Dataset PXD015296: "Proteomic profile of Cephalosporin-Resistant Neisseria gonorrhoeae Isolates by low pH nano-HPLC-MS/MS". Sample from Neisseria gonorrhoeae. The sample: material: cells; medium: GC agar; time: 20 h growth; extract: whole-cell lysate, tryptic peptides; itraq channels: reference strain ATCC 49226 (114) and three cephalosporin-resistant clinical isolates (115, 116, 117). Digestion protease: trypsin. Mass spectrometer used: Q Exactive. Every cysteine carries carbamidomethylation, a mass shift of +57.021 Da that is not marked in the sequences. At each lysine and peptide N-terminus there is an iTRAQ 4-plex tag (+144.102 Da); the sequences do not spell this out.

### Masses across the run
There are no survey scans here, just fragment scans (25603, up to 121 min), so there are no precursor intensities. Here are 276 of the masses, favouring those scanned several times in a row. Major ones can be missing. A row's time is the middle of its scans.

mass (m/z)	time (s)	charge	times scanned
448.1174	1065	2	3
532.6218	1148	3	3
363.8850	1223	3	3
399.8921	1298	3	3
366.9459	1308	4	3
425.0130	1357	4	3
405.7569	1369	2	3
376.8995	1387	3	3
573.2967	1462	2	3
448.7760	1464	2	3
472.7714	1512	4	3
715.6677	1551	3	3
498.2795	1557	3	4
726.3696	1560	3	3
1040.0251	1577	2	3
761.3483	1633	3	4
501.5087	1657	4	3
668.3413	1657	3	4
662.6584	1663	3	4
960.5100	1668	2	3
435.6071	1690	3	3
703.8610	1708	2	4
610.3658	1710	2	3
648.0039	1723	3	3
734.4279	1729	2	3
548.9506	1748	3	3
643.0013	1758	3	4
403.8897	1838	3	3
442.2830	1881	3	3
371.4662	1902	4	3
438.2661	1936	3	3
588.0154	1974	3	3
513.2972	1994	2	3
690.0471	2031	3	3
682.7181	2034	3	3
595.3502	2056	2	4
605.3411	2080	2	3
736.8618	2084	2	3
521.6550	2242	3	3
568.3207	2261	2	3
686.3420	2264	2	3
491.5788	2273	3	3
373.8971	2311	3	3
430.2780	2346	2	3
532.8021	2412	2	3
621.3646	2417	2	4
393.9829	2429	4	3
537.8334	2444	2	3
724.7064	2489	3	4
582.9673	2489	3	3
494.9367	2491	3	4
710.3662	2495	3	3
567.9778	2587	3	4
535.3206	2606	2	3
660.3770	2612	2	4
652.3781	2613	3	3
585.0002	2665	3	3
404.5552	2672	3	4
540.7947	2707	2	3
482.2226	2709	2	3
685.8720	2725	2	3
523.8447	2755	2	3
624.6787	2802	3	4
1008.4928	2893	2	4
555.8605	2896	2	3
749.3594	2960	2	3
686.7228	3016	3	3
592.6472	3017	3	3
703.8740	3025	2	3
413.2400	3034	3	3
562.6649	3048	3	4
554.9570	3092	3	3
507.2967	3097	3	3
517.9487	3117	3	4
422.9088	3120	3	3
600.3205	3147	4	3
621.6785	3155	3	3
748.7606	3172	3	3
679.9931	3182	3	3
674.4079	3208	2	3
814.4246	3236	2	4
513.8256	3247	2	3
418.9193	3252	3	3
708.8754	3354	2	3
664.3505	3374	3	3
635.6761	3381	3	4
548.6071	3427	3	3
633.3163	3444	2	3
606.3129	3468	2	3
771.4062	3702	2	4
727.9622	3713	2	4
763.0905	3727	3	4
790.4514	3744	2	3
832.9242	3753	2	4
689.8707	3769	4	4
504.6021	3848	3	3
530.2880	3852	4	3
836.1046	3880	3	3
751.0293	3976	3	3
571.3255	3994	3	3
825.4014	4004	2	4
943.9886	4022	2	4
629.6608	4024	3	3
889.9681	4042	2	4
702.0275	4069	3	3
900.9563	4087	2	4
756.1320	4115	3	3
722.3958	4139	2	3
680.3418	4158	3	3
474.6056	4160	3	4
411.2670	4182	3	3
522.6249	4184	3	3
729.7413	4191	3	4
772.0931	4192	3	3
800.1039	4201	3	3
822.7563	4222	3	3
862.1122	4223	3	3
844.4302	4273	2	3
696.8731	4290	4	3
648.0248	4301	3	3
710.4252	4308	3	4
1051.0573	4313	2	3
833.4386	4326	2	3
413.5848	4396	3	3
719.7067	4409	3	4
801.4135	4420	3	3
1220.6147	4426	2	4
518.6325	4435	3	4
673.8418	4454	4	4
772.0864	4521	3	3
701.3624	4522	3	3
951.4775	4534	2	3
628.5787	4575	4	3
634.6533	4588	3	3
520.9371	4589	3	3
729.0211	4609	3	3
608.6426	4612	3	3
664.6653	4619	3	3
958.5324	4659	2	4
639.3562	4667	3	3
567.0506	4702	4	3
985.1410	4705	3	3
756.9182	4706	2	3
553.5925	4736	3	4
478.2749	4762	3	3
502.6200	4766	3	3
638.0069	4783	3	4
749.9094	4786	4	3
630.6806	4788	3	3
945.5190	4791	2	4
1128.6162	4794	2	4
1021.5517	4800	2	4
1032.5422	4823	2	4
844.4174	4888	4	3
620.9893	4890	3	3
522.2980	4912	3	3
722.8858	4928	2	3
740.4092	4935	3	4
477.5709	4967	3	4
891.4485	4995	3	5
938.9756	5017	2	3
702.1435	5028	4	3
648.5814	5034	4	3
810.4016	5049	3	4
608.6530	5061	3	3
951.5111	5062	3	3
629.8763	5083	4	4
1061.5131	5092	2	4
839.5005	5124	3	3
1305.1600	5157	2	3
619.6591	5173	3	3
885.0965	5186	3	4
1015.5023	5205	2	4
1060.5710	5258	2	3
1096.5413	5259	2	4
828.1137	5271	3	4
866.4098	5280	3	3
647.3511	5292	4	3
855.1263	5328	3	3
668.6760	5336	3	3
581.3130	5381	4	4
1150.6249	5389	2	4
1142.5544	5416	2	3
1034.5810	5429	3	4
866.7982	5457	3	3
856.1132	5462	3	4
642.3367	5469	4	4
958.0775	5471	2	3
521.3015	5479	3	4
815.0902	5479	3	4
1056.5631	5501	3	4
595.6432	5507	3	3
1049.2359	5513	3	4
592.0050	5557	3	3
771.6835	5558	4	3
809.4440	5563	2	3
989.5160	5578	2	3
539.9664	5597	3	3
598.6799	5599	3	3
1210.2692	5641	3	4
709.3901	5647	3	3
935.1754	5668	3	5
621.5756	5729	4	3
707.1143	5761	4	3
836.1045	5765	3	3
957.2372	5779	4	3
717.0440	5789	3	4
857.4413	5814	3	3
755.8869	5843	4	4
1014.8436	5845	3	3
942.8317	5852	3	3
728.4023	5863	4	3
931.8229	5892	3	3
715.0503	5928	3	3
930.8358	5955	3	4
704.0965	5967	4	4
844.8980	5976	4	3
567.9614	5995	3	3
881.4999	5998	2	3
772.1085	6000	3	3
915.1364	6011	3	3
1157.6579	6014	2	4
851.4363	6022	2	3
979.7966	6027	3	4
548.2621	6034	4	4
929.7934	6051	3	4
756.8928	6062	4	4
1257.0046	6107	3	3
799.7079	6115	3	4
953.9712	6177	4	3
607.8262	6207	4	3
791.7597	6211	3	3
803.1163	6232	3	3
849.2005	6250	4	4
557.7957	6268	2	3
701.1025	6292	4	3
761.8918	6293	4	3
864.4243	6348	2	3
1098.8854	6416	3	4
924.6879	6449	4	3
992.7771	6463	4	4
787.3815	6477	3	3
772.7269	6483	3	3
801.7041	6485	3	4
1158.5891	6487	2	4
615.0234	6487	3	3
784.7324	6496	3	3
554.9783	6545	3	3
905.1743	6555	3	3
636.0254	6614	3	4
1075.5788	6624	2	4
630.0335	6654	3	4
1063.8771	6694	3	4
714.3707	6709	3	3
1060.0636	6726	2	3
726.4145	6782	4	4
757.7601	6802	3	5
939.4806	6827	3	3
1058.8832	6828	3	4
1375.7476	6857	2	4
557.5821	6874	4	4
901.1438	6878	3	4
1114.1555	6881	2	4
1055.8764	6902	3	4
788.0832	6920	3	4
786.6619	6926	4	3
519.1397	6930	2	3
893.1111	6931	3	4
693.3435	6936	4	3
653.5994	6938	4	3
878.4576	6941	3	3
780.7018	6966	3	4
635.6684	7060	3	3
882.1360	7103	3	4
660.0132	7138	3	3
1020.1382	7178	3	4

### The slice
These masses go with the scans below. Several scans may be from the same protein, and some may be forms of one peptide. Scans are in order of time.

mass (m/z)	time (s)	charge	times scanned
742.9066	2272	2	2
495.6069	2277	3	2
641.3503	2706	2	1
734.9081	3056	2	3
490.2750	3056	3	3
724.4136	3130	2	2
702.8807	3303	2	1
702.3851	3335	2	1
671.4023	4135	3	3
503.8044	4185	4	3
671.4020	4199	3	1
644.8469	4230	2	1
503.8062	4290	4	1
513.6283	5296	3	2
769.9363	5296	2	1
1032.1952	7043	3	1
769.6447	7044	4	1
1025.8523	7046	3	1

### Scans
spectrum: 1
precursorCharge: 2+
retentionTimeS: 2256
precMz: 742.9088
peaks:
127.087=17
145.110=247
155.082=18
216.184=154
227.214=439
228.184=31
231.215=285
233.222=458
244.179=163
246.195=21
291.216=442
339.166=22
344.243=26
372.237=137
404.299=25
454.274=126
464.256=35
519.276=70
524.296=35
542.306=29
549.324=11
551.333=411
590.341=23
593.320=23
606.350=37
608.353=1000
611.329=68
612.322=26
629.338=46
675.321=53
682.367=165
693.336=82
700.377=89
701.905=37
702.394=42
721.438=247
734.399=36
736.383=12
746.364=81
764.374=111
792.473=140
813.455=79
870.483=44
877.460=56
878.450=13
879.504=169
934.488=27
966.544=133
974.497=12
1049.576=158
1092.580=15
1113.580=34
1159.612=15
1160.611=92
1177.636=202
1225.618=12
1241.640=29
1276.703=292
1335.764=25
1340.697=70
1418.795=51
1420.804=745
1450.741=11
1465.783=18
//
Peak identities: 127.09 int(GP-CO), 145.11 tag ion, 155.08 int(GP), 216.18 a1, 244.18 b1, 291.22 y1, 344.24 a2, 372.24 b2, 454.27 y2, 519.28 b3, 542.31 b4-CH4SO, 551.33 y3, 590.34 y4-H2O, 608.35 y4, 612.32 y10-H2O++, 629.34 b5-CH4SO, 675.32 b5-H2O, 693.34 b5, 700.38 b6-CH4SO, 721.44 y5, 734.40 p-NH3++, 736.38 a6, 746.36 b6-H2O, 764.37 b6, 792.47 y6, 870.48 b8-CH4SO, 877.46 b7, 879.50 y7, 934.49 b8, 966.54 y8, 1049.58 y9-CH4SO, 1113.58 y9, 1177.64 y10-CH4SO, 1241.64 y10
What it could be:
1. VQM[Oxidation]SSAIGPYK (0.90)

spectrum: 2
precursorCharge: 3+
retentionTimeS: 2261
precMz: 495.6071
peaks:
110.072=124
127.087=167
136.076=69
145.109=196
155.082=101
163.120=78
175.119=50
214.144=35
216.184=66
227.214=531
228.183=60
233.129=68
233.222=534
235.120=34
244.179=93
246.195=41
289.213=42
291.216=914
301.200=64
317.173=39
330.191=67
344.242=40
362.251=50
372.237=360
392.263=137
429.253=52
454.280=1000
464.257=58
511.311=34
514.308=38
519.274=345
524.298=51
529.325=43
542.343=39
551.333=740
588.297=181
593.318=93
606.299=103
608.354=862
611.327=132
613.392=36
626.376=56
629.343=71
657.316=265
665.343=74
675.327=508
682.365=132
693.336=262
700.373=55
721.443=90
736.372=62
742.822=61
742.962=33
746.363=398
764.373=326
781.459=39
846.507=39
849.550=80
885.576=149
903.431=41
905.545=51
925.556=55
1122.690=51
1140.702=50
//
The same neutral mass as scan 1, in a different charge state and at about the same time. Recurring here: scan 1's b3, b5, b6, y1, y2, y3, y4 and y5.
Peak identities: 127.09 int(GP-CO), 136.08 Y immonium, 145.11 tag ion, 155.08 int(GP), 216.18 a1, 244.18 b1, 291.22 y1, 344.24 a2, 372.24 b2, 454.28 y2, 519.27 b3, 551.33 y3, 588.30 b4-H2O, 608.35 y4, 629.34 b5-CH4SO, 665.34 a5, 675.33 b5-H2O, 693.34 b5, 700.37 b6-CH4SO, 721.44 y5, 746.36 b6-H2O, 764.37 b6
What it could be:
1. VQM[Oxidation]SSAIGPYK (0.99)

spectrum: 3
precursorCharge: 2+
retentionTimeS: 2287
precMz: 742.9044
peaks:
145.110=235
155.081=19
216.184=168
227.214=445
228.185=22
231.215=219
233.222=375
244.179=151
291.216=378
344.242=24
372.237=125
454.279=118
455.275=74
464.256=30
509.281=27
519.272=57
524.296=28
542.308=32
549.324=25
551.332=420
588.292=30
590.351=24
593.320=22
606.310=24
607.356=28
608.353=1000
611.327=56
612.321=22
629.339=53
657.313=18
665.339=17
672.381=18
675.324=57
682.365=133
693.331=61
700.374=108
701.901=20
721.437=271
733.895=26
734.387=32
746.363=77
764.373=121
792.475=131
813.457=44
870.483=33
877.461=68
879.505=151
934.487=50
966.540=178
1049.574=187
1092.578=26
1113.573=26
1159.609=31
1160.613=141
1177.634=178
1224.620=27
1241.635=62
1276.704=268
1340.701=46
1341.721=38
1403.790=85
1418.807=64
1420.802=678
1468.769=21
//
Same neutral mass as scan 2, in a different charge state and at about the same time. The peaks in common include that scan's b3, b5, b6, y1, y2, y3, y4 and y5.
Peak identities: 145.11 tag ion, 155.08 int(GP), 216.18 a1, 244.18 b1, 291.22 y1, 344.24 a2, 372.24 b2, 454.28 y2, 455.28 b3-CH4SO, 519.27 b3, 542.31 b4-CH4SO, 551.33 y3, 588.29 b4-H2O, 606.31 b4, 608.35 y4, 612.32 y10-H2O++, 629.34 b5-CH4SO, 665.34 a5, 675.32 b5-H2O, 693.33 b5, 700.37 b6-CH4SO, 721.44 y5, 733.90 p-H2O++, 734.39 p-NH3++, 746.36 b6-H2O, 764.37 b6, 792.48 y6, 813.46 b7-CH4SO, 870.48 b8-CH4SO, 877.46 b7, 879.51 y7, 934.49 b8, 966.54 y8, 1049.57 y9-CH4SO, 1113.57 y9, 1177.63 y10-CH4SO, 1241.64 y10
What it could be:
1. VQM[Oxidation]SSAIGPYK (0.99)

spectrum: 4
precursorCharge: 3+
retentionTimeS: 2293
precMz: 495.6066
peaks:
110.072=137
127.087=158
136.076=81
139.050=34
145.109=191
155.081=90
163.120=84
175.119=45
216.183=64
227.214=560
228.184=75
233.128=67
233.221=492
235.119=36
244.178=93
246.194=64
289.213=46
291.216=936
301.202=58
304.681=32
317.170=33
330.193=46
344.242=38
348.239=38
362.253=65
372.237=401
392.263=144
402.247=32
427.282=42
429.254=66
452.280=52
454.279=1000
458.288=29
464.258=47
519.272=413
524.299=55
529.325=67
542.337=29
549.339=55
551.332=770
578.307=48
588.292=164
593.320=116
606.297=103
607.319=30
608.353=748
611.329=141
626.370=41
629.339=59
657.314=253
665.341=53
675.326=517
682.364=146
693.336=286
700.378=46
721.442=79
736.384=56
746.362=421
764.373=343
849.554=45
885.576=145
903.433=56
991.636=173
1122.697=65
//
The same precursor as scan 2. Shared peaks include that scan's b3, b5, b6, y1, y2, y3, y4 and y5.
Peak identities: 127.09 int(GP-CO), 136.08 Y immonium, 145.11 tag ion, 155.08 int(GP), 216.18 a1, 244.18 b1, 291.22 y1, 304.68 y4++, 344.24 a2, 372.24 b2, 454.28 y2, 519.27 b3, 551.33 y3, 588.29 b4-H2O, 608.35 y4, 629.34 b5-CH4SO, 665.34 a5, 675.33 b5-H2O, 693.34 b5, 700.38 b6-CH4SO, 721.44 y5, 736.38 a6, 746.36 b6-H2O, 764.37 b6
What it could be:
1. VQM[Oxidation]SSAIGPYK (0.99)

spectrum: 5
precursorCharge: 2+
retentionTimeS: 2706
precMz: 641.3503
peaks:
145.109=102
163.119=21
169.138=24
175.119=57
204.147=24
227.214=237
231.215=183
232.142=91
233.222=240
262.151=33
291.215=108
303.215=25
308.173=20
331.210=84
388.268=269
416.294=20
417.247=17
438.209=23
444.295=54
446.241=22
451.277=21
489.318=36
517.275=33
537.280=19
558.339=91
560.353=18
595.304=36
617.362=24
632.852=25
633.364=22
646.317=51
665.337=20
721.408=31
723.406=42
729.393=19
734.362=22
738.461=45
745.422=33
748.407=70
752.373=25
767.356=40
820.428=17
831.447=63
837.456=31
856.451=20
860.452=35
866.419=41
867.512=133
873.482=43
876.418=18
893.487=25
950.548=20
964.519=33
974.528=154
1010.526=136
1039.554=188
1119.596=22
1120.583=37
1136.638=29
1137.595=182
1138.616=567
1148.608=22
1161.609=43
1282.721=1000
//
Peak identities: 145.11 tag ion, 175.12 y1, 308.17 b1, 417.25 y3, 537.28 b3, 617.36 y5, 665.34 b4, 734.36 b5-H2O, 745.42 y6, 752.37 b5, 856.45 y7-NH3, 873.48 y7, 974.53 y8
What it could be:
1. YTQQSLLER (0.90)
Looks chimeric with: SVLNYATPK (2+), giving 291.22 y1, 331.21 b2, 388.27 y2, 444.30 b3, 489.32 y3, 558.34 b4, 560.35 y4, 837.46 y6, 893.49 b7, 950.55 y7

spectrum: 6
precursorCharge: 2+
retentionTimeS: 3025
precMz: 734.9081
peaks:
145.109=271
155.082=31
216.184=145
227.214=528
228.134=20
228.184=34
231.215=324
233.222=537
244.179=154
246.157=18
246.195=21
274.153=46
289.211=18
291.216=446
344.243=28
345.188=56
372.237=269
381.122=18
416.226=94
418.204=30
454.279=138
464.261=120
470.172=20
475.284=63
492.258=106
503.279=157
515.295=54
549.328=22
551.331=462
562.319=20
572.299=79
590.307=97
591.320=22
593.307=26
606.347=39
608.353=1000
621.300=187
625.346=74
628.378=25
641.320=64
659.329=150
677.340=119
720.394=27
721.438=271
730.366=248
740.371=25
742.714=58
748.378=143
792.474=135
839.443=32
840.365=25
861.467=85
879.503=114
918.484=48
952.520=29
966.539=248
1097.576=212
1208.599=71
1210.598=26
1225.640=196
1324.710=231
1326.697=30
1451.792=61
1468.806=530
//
Relative to scan 3, the neutral mass is about 15.99 Da lighter. Shared peaks include that scan's y1, y2, y3, y4, y5, y6, y7 and y8. Moved by the same mass: that scan's b3 to 503.28, b4 to 590.31, b5 to 677.34, b6 to 748.38, b7 to 861.47.
Peak identities: 145.11 tag ion, 155.08 int(GP), 216.18 a1, 244.18 b1, 291.22 y1, 344.24 a2, 372.24 b2, 454.28 y2, 475.28 a3, 503.28 b3, 551.33 y3, 572.30 b4-H2O, 590.31 b4, 591.32 y4-NH3, 608.35 y4, 659.33 b5-H2O, 677.34 b5, 721.44 y5, 730.37 b6-H2O, 748.38 b6, 792.47 y6, 861.47 b7, 879.50 y7, 918.48 b8, 966.54 y8, 1097.58 y9, 1225.64 y10, 1468.81 p
What it could be:
1. VQMSSAIGPYK (0.99)
Looks chimeric with: AAEVLVDGGGYK (2+), giving 416.23 b3, 515.30 b4, 625.35 y5, 628.38 b5, 740.37 y6, 839.44 y7, 952.52 y8

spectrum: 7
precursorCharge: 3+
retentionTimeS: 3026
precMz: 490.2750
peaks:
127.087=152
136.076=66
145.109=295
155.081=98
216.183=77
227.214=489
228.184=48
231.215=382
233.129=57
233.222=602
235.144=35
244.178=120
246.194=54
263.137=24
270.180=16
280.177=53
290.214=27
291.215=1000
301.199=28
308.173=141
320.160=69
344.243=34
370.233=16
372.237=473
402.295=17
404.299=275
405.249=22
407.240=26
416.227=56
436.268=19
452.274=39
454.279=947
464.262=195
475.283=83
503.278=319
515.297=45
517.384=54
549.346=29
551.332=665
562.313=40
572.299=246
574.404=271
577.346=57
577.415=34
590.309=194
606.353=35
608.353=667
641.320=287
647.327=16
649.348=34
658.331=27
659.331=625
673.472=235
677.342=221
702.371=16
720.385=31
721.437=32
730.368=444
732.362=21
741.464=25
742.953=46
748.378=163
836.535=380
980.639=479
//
Same neutral mass as scan 6, at another charge and at about the same time. The peaks in common include that scan's b4, b5, b6, y1, y2, y3, y4 and y5.
Peak identities: 127.09 int(GP-CO), 136.08 Y immonium, 145.11 tag ion, 155.08 int(GP), 216.18 a1, 244.18 b1, 291.22 y1, 344.24 a2, 372.24 b2, 436.27 y2-H2O, 454.28 y2, 475.28 a3, 503.28 b3, 551.33 y3, 562.31 a4, 572.30 b4-H2O, 590.31 b4, 608.35 y4, 649.35 a5, 659.33 b5-H2O, 677.34 b5, 720.39 a6, 721.44 y5, 730.37 b6-H2O, 748.38 b6
What it could be:
1. VQMSSAIGPYK (0.99)

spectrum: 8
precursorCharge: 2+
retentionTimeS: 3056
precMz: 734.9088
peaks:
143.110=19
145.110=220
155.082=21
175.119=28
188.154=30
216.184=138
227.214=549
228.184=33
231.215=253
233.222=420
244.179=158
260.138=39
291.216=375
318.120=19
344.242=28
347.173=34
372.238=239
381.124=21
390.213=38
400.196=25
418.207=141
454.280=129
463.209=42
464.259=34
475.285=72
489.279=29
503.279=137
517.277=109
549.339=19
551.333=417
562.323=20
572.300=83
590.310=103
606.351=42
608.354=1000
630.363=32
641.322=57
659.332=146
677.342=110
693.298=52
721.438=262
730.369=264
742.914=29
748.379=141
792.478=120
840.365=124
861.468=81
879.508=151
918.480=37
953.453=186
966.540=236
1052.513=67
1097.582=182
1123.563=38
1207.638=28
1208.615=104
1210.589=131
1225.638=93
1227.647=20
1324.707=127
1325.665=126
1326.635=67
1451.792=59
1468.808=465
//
Same neutral mass as scan 7, at another charge and at about the same time. Shared peaks include that scan's b4, b5, b6, y1, y2, y3, y4 and y5.
Peak identities: 145.11 tag ion, 155.08 int(GP), 216.18 a1, 244.18 b1, 291.22 y1, 344.24 a2, 372.24 b2, 454.28 y2, 475.29 a3, 503.28 b3, 551.33 y3, 572.30 b4-H2O, 590.31 b4, 608.35 y4, 659.33 b5-H2O, 677.34 b5, 721.44 y5, 730.37 b6-H2O, 748.38 b6, 792.48 y6, 861.47 b7, 879.51 y7, 918.48 b8, 966.54 y8, 1097.58 y9, 1207.64 y10-H2O, 1208.62 y10-NH3, 1225.64 y10, 1468.81 p
What it could be:
1. VQMSSAIGPYK (0.99)
Looks chimeric with: DSAVLFTEQCR (2+), giving 175.12 y1, 418.21 b3, 463.21 y3, 517.28 b4, 630.36 b5, 693.30 y5, 840.37 y6, 953.45 y7, 1123.56 y9, 1210.59 y10

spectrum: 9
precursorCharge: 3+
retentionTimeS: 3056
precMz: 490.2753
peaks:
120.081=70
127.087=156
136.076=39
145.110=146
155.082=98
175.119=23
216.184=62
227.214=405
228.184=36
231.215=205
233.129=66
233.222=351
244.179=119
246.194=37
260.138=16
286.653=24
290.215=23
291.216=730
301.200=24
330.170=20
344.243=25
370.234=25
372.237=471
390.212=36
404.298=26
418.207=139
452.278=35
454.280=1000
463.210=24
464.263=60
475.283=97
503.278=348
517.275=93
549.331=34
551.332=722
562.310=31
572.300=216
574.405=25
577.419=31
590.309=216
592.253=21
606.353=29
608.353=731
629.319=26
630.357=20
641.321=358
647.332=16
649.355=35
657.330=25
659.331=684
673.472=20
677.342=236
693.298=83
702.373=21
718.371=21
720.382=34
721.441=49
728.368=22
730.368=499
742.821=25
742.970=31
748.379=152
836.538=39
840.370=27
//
Same precursor as scan 7. Shared peaks include that scan's b4, b5, b6, y1, y2, y3, y4 and y5.
Peak identities: 127.09 int(GP-CO), 136.08 Y immonium, 145.11 tag ion, 155.08 int(GP), 216.18 a1, 244.18 b1, 291.22 y1, 344.24 a2, 372.24 b2, 454.28 y2, 475.28 a3, 503.28 b3, 551.33 y3, 572.30 b4-H2O, 590.31 b4, 608.35 y4, 659.33 b5-H2O, 677.34 b5, 720.38 a6, 721.44 y5, 730.37 b6-H2O, 748.38 b6
What it could be:
1. VQMSSAIGPYK (0.99)

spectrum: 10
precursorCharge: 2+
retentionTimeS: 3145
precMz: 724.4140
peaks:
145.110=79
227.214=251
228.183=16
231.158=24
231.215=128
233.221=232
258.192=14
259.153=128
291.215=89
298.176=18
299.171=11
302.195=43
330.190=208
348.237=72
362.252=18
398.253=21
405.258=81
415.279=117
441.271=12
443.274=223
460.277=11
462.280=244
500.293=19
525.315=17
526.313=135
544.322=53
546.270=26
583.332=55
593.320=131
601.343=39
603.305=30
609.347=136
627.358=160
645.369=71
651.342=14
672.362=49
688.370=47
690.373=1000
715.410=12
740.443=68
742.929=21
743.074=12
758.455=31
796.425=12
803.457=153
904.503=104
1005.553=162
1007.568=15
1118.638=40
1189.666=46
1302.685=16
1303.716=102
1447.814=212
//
Peak identities: 145.11 tag ion, 231.16 a1, 259.15 b1, 291.22 y1, 302.20 a2, 330.19 b2, 348.24 y2, 405.26 y3, 415.28 a3, 443.27 b3, 462.28 y4, 526.31 b4-H2O, 544.32 b4, 593.32 y5, 627.36 b5-H2O, 645.37 b5, 690.37 y6, 715.41 p-H2O++, 740.44 b6-H2O, 758.46 b6, 803.46 y7, 904.50 y8, 1005.55 y9, 1118.64 y10, 1189.67 y11, 1447.81 p
What it could be:
1. NALTTLPMGGGK (0.99)

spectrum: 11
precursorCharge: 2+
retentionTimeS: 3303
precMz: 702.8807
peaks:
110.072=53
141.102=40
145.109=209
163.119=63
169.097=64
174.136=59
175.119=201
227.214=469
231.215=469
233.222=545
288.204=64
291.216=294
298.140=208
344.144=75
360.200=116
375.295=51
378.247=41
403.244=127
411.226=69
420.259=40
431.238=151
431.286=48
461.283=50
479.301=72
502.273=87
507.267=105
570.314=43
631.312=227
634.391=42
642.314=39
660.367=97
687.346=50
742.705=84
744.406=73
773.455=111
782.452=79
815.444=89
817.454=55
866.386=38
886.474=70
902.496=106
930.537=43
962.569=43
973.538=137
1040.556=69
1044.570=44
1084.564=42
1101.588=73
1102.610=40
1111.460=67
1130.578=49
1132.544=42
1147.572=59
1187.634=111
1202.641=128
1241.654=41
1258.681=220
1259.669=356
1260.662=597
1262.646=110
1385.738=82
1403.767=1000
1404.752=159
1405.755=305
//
Peak identities: 145.11 tag ion, 174.14 a1, 175.12 y1, 360.20 b3, 403.24 a4, 431.24 b4, 502.27 b5, 631.31 b6, 660.37 y6, 744.41 b7, 773.46 y7, 815.44 b8, 886.47 b9, 902.50 y8, 973.54 y9, 1044.57 y10, 1084.56 y11-NH3, 1101.59 y11, 1202.64 y12, 1403.77 p
What it could be:
1. GTGAAEIAAITER isolated at M+1 (0.90)

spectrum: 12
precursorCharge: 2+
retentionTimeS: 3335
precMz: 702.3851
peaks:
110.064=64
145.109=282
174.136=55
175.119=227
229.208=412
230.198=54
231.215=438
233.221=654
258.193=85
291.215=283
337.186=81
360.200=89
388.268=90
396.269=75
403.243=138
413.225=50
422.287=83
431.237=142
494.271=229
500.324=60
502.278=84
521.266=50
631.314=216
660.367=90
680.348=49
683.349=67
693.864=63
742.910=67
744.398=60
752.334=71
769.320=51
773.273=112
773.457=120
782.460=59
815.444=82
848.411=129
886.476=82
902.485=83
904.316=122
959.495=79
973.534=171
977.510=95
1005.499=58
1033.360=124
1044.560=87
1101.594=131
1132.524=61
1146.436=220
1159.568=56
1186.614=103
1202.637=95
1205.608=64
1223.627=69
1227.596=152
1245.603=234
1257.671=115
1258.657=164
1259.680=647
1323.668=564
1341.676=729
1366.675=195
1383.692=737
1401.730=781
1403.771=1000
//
Peak identities: 145.11 tag ion, 174.14 a1, 175.12 y1, 360.20 b3, 403.24 a4, 413.23 b4-H2O, 431.24 b4, 502.28 b5, 631.31 b6, 660.37 y6, 693.86 p-NH3++, 744.40 b7, 773.46 y7, 815.44 b8, 886.48 b9, 902.49 y8, 973.53 y9, 1044.56 y10, 1101.59 y11, 1202.64 y12
What it could be:
1. GTGAAEIAAITER (0.99)

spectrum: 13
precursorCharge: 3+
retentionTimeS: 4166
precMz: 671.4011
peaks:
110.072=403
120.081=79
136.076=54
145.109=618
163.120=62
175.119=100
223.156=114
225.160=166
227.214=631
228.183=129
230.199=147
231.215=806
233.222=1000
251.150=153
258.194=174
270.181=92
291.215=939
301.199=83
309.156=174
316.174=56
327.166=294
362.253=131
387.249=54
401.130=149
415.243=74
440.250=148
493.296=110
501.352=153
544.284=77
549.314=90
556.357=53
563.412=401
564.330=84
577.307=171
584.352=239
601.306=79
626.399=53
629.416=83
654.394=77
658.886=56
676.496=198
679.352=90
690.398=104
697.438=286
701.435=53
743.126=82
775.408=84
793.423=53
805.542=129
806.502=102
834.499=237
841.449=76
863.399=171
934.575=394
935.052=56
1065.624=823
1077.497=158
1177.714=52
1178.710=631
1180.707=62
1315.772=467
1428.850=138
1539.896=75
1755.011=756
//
Peak identities: 110.07 H immonium, 145.11 tag ion, 223.16 int(LH-CO), 230.20 a1, 251.15 int(LH), 258.19 b1, 291.22 y1, 309.16 int(PTQ-H2O), 327.17 int(PTQ), 440.25 int(PTQL), 556.36 a4, 563.41 y2, 577.31 int(PTQLH), 584.35 b4, 676.50 y3, 690.40 int(PTQLHL), 697.44 b5, 805.54 y4, 806.50 a6, 834.50 b6, 934.58 y5, 1065.62 y6, 1178.71 y7, 1315.77 y8, 1428.85 y9, 1539.90 y10-NH3, 1755.01 y12
What it could be:
1. LPTQLHLMEEIKK (0.99)

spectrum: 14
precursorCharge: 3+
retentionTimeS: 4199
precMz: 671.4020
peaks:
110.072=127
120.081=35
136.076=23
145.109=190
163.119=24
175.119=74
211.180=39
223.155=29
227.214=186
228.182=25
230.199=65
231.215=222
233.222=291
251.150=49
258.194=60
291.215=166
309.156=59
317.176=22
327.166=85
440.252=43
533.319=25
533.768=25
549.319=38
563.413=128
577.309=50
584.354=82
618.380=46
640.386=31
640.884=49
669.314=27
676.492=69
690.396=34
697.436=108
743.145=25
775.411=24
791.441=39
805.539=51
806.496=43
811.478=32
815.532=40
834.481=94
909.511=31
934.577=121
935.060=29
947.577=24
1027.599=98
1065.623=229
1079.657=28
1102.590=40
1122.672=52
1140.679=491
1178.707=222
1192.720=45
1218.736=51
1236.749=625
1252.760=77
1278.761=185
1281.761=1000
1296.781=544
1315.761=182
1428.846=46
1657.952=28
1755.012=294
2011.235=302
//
Same precursor as scan 13. Recurring here: scan 13's y3, y4, y5, y6, y7, y8, y9 and y12.
Peak identities: 110.07 H immonium, 145.11 tag ion, 230.20 a1, 258.19 b1, 291.22 y1, 309.16 int(PTQ-H2O), 327.17 int(PTQ), 440.25 int(PTQL), 533.32 y6++, 563.41 y2, 577.31 int(PTQLH), 584.35 b4, 676.49 y3, 690.40 int(PTQLHL), 697.44 b5, 805.54 y4, 934.58 y5, 947.58 b7, 1065.62 y6, 1178.71 y7, 1315.76 y8, 1428.85 y9, 1657.95 y11, 1755.01 y12
What it could be:
1. LPTQLHLMEEIKK (0.99)

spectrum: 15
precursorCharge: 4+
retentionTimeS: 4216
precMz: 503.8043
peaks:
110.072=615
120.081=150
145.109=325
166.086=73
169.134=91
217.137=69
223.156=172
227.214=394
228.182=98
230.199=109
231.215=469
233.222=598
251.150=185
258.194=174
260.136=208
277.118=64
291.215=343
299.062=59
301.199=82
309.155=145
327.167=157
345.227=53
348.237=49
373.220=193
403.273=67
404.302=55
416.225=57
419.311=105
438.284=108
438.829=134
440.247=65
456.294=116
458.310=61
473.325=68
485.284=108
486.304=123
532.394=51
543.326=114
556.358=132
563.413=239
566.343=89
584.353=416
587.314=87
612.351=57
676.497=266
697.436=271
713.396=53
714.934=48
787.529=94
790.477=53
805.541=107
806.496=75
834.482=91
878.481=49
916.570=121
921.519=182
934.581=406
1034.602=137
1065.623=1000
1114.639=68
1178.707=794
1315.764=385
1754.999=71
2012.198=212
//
The same neutral mass as scan 14, in a different charge state and at about the same time. Shared peaks include that scan's y2, y3, y4, y5, y6, y7, y8 and y12.
Peak identities: 110.07 H immonium, 145.11 tag ion, 223.16 int(LH-CO), 230.20 a1, 251.15 int(LH), 258.19 b1, 291.22 y1, 309.16 int(PTQ-H2O), 327.17 int(PTQ), 403.27 y4++, 438.28 b3-H2O, 440.25 int(PTQL), 456.29 b3, 556.36 a4, 563.41 y2, 566.34 b4-H2O, 584.35 b4, 676.50 y3, 697.44 b5, 714.93 y9++, 787.53 y4-H2O, 805.54 y4, 916.57 y5-H2O, 934.58 y5, 1065.62 y6, 1178.71 y7, 1315.76 y8, 1755.00 y12, 2012.20 p
What it could be:
1. LPTQLHLMEEIKK (0.99)

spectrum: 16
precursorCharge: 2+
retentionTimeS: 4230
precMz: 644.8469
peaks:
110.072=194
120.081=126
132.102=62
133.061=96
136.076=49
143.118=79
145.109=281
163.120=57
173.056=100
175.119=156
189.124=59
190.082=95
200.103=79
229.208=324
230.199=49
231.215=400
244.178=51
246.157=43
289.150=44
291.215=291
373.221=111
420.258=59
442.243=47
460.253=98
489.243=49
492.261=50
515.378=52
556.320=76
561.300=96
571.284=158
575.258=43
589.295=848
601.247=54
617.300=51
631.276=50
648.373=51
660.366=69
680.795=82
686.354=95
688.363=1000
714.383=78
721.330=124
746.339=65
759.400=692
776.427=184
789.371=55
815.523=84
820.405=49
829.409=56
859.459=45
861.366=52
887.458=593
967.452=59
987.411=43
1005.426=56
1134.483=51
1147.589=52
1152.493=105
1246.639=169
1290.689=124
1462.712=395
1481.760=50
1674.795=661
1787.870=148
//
Peak identities: 133.06 y1, 145.11 tag ion, 173.06 y2-NH3, 190.08 y2, 200.10 int(AQ), 244.18 b1, 289.15 y3, 373.22 b2, 442.24 b3-H2O, 460.25 b3, 561.30 a4, 571.28 b4-H2O, 589.30 b4, 660.37 a5, 688.36 b5, 759.40 b6, 859.46 a7, 887.46 b7
What it could be:
1. VESEVAQIVGN (0.99)

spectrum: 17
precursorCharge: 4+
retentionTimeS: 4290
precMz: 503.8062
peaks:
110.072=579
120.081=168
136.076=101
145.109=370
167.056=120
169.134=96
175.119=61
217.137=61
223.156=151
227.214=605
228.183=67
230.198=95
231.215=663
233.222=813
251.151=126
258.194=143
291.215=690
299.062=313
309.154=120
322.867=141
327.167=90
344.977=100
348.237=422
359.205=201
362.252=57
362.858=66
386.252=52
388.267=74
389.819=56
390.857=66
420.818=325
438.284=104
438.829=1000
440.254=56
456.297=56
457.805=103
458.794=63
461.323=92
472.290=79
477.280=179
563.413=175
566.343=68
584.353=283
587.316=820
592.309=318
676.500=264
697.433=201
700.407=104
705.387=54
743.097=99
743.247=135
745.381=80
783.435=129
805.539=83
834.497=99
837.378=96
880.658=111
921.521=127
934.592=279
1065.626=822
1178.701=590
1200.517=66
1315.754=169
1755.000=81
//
The same precursor as scan 15. The peaks in common include scan 15's y2, y3, y4, y5, y6, y7, y8 and y12.
Peak identities: 110.07 H immonium, 145.11 tag ion, 230.20 a1, 258.19 b1, 291.22 y1, 309.15 int(PTQ-H2O), 327.17 int(PTQ), 438.28 b3-H2O, 440.25 int(PTQL), 456.30 b3, 458.79 y5-H2O++, 563.41 y2, 566.34 b4-H2O, 584.35 b4, 676.50 y3, 697.43 b5, 805.54 y4, 834.50 b6, 934.59 y5, 1065.63 y6, 1178.70 y7, 1315.75 y8, 1755.00 y12
What it could be:
1. LPTQLHLMEEIKK (0.99)

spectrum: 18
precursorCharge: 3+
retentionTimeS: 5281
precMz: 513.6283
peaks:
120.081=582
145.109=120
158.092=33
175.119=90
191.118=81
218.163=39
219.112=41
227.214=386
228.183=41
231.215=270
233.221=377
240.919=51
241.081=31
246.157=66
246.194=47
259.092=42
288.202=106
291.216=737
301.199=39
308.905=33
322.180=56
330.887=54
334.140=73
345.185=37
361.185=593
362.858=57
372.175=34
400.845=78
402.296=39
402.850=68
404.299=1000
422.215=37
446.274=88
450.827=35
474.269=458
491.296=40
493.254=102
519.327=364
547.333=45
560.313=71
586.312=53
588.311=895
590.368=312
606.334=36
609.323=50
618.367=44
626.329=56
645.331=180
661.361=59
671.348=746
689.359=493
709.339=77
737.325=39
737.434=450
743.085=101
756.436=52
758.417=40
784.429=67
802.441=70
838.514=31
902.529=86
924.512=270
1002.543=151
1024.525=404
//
Peak identities: 120.08 F immonium, 145.11 tag ion, 191.12 int(FA-CO), 218.16 a1, 219.11 int(FA), 246.16 b1, 291.22 y1, 334.14 int(FAN[Deamidated]), 361.19 b2, 404.30 y2, 446.27 a3, 474.27 b3, 519.33 y3, 560.31 a4, 588.31 b4, 590.37 y4, 661.36 a5, 671.35 b5-H2O, 689.36 b5, 737.43 y5, 784.43 b6-H2O, 802.44 b6, 1002.54 b8-H2O
What it could be:
1. TDLNTLFAN[Deamidated]LK (0.99)

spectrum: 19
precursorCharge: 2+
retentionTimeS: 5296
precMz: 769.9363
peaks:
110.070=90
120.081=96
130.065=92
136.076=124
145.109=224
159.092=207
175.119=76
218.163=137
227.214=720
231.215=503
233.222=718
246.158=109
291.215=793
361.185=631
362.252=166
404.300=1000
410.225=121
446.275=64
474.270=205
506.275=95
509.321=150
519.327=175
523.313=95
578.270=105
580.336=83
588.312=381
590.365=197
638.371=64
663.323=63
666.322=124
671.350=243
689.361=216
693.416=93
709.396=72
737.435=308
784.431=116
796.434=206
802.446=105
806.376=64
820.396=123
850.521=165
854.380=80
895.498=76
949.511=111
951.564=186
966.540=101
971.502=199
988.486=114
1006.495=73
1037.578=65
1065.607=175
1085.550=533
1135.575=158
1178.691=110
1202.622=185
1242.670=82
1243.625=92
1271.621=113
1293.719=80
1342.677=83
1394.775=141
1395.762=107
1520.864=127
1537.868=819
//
The same neutral mass as scan 18, at another charge and at about the same time. The peaks in common include scan 18's b4, b5, b6, y1, y2, y3, y4 and y5.
Peak identities: 120.08 F immonium, 145.11 tag ion, 218.16 a1, 246.16 b1, 291.22 y1, 361.19 b2, 404.30 y2, 446.28 a3, 474.27 b3, 519.33 y3, 588.31 b4, 590.37 y4, 671.35 b5-H2O, 689.36 b5, 737.44 y5, 784.43 b6-H2O, 802.45 b6, 850.52 y6, 949.51 b7, 951.56 y7, 1065.61 y8, 1135.58 b9, 1178.69 y9, 1293.72 y10
What it could be:
1. TDLNTLFAN[Deamidated]LK (0.99)

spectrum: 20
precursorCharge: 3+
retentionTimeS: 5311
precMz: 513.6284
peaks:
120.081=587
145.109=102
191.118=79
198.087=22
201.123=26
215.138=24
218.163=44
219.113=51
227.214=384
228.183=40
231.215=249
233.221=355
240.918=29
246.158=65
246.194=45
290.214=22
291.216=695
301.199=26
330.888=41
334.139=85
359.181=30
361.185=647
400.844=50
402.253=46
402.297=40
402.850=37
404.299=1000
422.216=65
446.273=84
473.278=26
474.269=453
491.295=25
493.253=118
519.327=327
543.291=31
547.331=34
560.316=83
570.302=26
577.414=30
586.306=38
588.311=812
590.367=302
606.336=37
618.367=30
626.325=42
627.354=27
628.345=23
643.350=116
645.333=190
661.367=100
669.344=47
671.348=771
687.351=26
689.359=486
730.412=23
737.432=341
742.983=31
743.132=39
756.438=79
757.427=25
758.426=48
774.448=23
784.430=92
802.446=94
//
Same precursor as scan 18. Recurring here: scan 18's b4, b5, b6, y1, y2, y3, y4 and y5.
Peak identities: 120.08 F immonium, 145.11 tag ion, 191.12 int(FA-CO), 215.14 int(TL), 218.16 a1, 219.11 int(FA), 246.16 b1, 291.22 y1, 334.14 int(FAN[Deamidated]), 361.19 b2, 404.30 y2, 446.27 a3, 474.27 b3, 519.33 y3, 560.32 a4, 570.30 b4-H2O, 588.31 b4, 590.37 y4, 661.37 a5, 671.35 b5-H2O, 689.36 b5, 737.43 y5, 774.45 a6, 784.43 b6-H2O, 802.45 b6
What it could be:
1. TDLNTLFAN[Deamidated]LK (0.99)

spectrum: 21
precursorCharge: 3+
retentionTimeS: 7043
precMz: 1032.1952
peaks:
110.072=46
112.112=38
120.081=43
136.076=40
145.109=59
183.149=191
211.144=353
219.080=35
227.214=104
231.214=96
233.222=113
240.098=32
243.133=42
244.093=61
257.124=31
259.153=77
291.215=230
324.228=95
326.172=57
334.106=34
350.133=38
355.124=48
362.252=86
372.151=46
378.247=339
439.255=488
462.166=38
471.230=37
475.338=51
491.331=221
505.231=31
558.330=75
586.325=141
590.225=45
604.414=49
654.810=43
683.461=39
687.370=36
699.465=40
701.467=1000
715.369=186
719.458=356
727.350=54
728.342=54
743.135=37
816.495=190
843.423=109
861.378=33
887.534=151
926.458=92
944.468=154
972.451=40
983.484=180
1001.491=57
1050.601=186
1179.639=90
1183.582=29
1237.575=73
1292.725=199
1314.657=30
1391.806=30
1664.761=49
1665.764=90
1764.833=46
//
Peak identities: 110.07 H immonium, 120.08 F immonium, 145.11 tag ion, 259.15 b1, 291.22 y1, 362.25 y2, 471.23 b3, 475.34 y3, 654.81 b10++, 719.46 y5, 728.34 b5, 843.42 y13++, 972.45 b7, 1237.58 b9, 1665.76 b13, 1764.83 b14
What it could be:
1. NPN[Deamidated]QEPFHQAVEEVFM[Oxidation]SLDPFLAK isolated at M+2 (0.65)
2. N[Deamidated]PNQEPFHQAVEEVFM[Oxidation]SLDPFLAK isolated at M+2 (0.10)

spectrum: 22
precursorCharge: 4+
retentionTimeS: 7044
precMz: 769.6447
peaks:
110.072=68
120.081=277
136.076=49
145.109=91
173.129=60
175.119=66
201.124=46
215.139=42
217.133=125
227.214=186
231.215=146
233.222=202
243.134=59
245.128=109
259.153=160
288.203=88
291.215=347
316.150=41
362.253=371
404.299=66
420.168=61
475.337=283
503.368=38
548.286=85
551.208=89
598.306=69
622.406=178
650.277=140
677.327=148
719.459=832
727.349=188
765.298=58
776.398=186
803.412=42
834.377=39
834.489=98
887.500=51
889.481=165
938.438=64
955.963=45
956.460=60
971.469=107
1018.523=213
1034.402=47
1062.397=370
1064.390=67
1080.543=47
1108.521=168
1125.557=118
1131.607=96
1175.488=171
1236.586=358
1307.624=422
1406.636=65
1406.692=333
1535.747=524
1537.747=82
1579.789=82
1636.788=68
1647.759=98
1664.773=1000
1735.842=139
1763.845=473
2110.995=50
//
Peak identities: 110.07 H immonium, 120.08 F immonium, 145.11 tag ion, 173.13 int(SL-CO), 201.12 int(SL), 217.13 int(PF-CO), 245.13 int(PF), 259.15 b1, 291.22 y1, 316.15 int(SLD), 362.25 y2, 475.34 y3, 598.31 b4, 622.41 y4, 719.46 y5, 727.35 b5, 834.49 y6, 955.96 b15++, 956.46 b15++ 13C, 971.47 b7, 1108.52 b8, 1236.59 b9, 1307.62 b10, 1406.69 b11, 1535.75 b12, 1636.79 a13, 1647.76 b13-NH3, 1664.77 b13, 1763.85 b14, 2111.00 b17-H2O
What it could be:
1. NPNQEPFHQAVEEVFMSLDPFLAK (0.99)

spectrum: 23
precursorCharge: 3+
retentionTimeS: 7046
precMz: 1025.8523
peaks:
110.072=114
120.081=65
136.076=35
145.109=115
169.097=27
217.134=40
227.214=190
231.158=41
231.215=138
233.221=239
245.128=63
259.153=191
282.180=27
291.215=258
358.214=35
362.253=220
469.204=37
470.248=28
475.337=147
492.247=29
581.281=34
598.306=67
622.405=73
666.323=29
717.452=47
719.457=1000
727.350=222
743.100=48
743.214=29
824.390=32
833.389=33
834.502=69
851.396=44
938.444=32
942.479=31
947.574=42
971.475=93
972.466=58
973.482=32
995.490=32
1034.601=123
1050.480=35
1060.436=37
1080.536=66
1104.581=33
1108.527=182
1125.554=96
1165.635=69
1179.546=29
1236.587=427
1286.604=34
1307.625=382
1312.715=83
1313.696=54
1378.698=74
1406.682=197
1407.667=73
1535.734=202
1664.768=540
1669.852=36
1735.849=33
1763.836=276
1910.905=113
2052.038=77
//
The same neutral mass as scan 22, at another charge and at about the same time. Shared peaks include that scan's b12, b13, b14, y1, y2, y3, y4 and y5.
Peak identities: 110.07 H immonium, 120.08 F immonium, 145.11 tag ion, 217.13 int(PF-CO), 231.16 a1, 245.13 int(PF), 259.15 b1, 291.22 y1, 358.21 int(PFL), 362.25 y2, 469.20 int(PNQE), 470.25 b3, 475.34 y3, 581.28 b4-NH3, 598.31 b4, 622.41 y4, 719.46 y5, 727.35 b5, 947.57 y7, 971.48 b7, 1034.60 y8, 1080.54 a8, 1108.53 b8, 1165.64 y9, 1236.59 b9, 1307.63 b10, 1312.72 y10, 1378.70 a11, 1406.68 b11, 1535.73 b12, 1664.77 b13, 1669.85 y13, 1735.85 a14, 1763.84 b14, 1910.91 b15
What it could be:
1. NPNQEPFHQAVEEVFMSLDPFLAK (0.99)

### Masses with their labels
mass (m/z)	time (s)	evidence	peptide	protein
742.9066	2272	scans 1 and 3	VQM[Oxidation]SSAIGPYK	Glutamate dehydrogenase (A0AB74EEY7)
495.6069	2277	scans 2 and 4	VQM[Oxidation]SSAIGPYK	Glutamate dehydrogenase (A0AB74EEY7)
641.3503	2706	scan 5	YTQQSLLER	Glutamate dehydrogenase (A0AB74EEY7)
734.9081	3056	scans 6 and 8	VQMSSAIGPYK	Glutamate dehydrogenase (A0AB74EEY7)
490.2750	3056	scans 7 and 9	VQMSSAIGPYK	Glutamate dehydrogenase (A0AB74EEY7)
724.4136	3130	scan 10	NALTTLPMGGGK	Glutamate dehydrogenase (A0AB74EEY7)
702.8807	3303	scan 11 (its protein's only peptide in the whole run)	GTGAAEIAAITER isolated at M+1	yjjV (rests on one peptide)
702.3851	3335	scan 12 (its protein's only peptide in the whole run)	GTGAAEIAAITER	yjjV (rests on one peptide)
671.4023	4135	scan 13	LPTQLHLMEEIKK	ftsY
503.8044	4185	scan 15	LPTQLHLMEEIKK	ftsY
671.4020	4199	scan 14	LPTQLHLMEEIKK	ftsY
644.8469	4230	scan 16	VESEVAQIVGN	ftsY
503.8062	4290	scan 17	LPTQLHLMEEIKK	ftsY
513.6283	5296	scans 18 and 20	TDLNTLFAN[Deamidated]LK	Glutamate dehydrogenase (A0AB74EEY7)
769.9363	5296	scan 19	TDLNTLFAN[Deamidated]LK	Glutamate dehydrogenase (A0AB74EEY7)
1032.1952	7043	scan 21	NPN[Deamidated]QEPFHQAVEEVFM[Oxidation]SLDPFLAK isolated at M+2 (uncertain)	Glutamate dehydrogenase (A0AB74EEY7), if the peptide is right
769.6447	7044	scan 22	NPNQEPFHQAVEEVFMSLDPFLAK	Glutamate dehydrogenase (A0AB74EEY7)
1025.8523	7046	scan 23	NPNQEPFHQAVEEVFMSLDPFLAK	Glutamate dehydrogenase (A0AB74EEY7)

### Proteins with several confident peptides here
- Scans 1, 2, 3, 4, 5, 6, 7, 8, 9, 10, 18, 19, 20, 22 and 23: 5 peptides of Glutamate dehydrogenase (gdhA_1, A0AB74EEY7). These scans cover residues 2-12, 15-38, 42-50, 79-89 and 114-125 of its 444 residues. Scan 21 may belong here too.
- Scans 13, 14, 15, 16 and 17: 2 peptides of Signal recognition particle receptor FtsY (ftsY, P14929). These scans cover residues 28-38 and 309-321 of its 416 residues.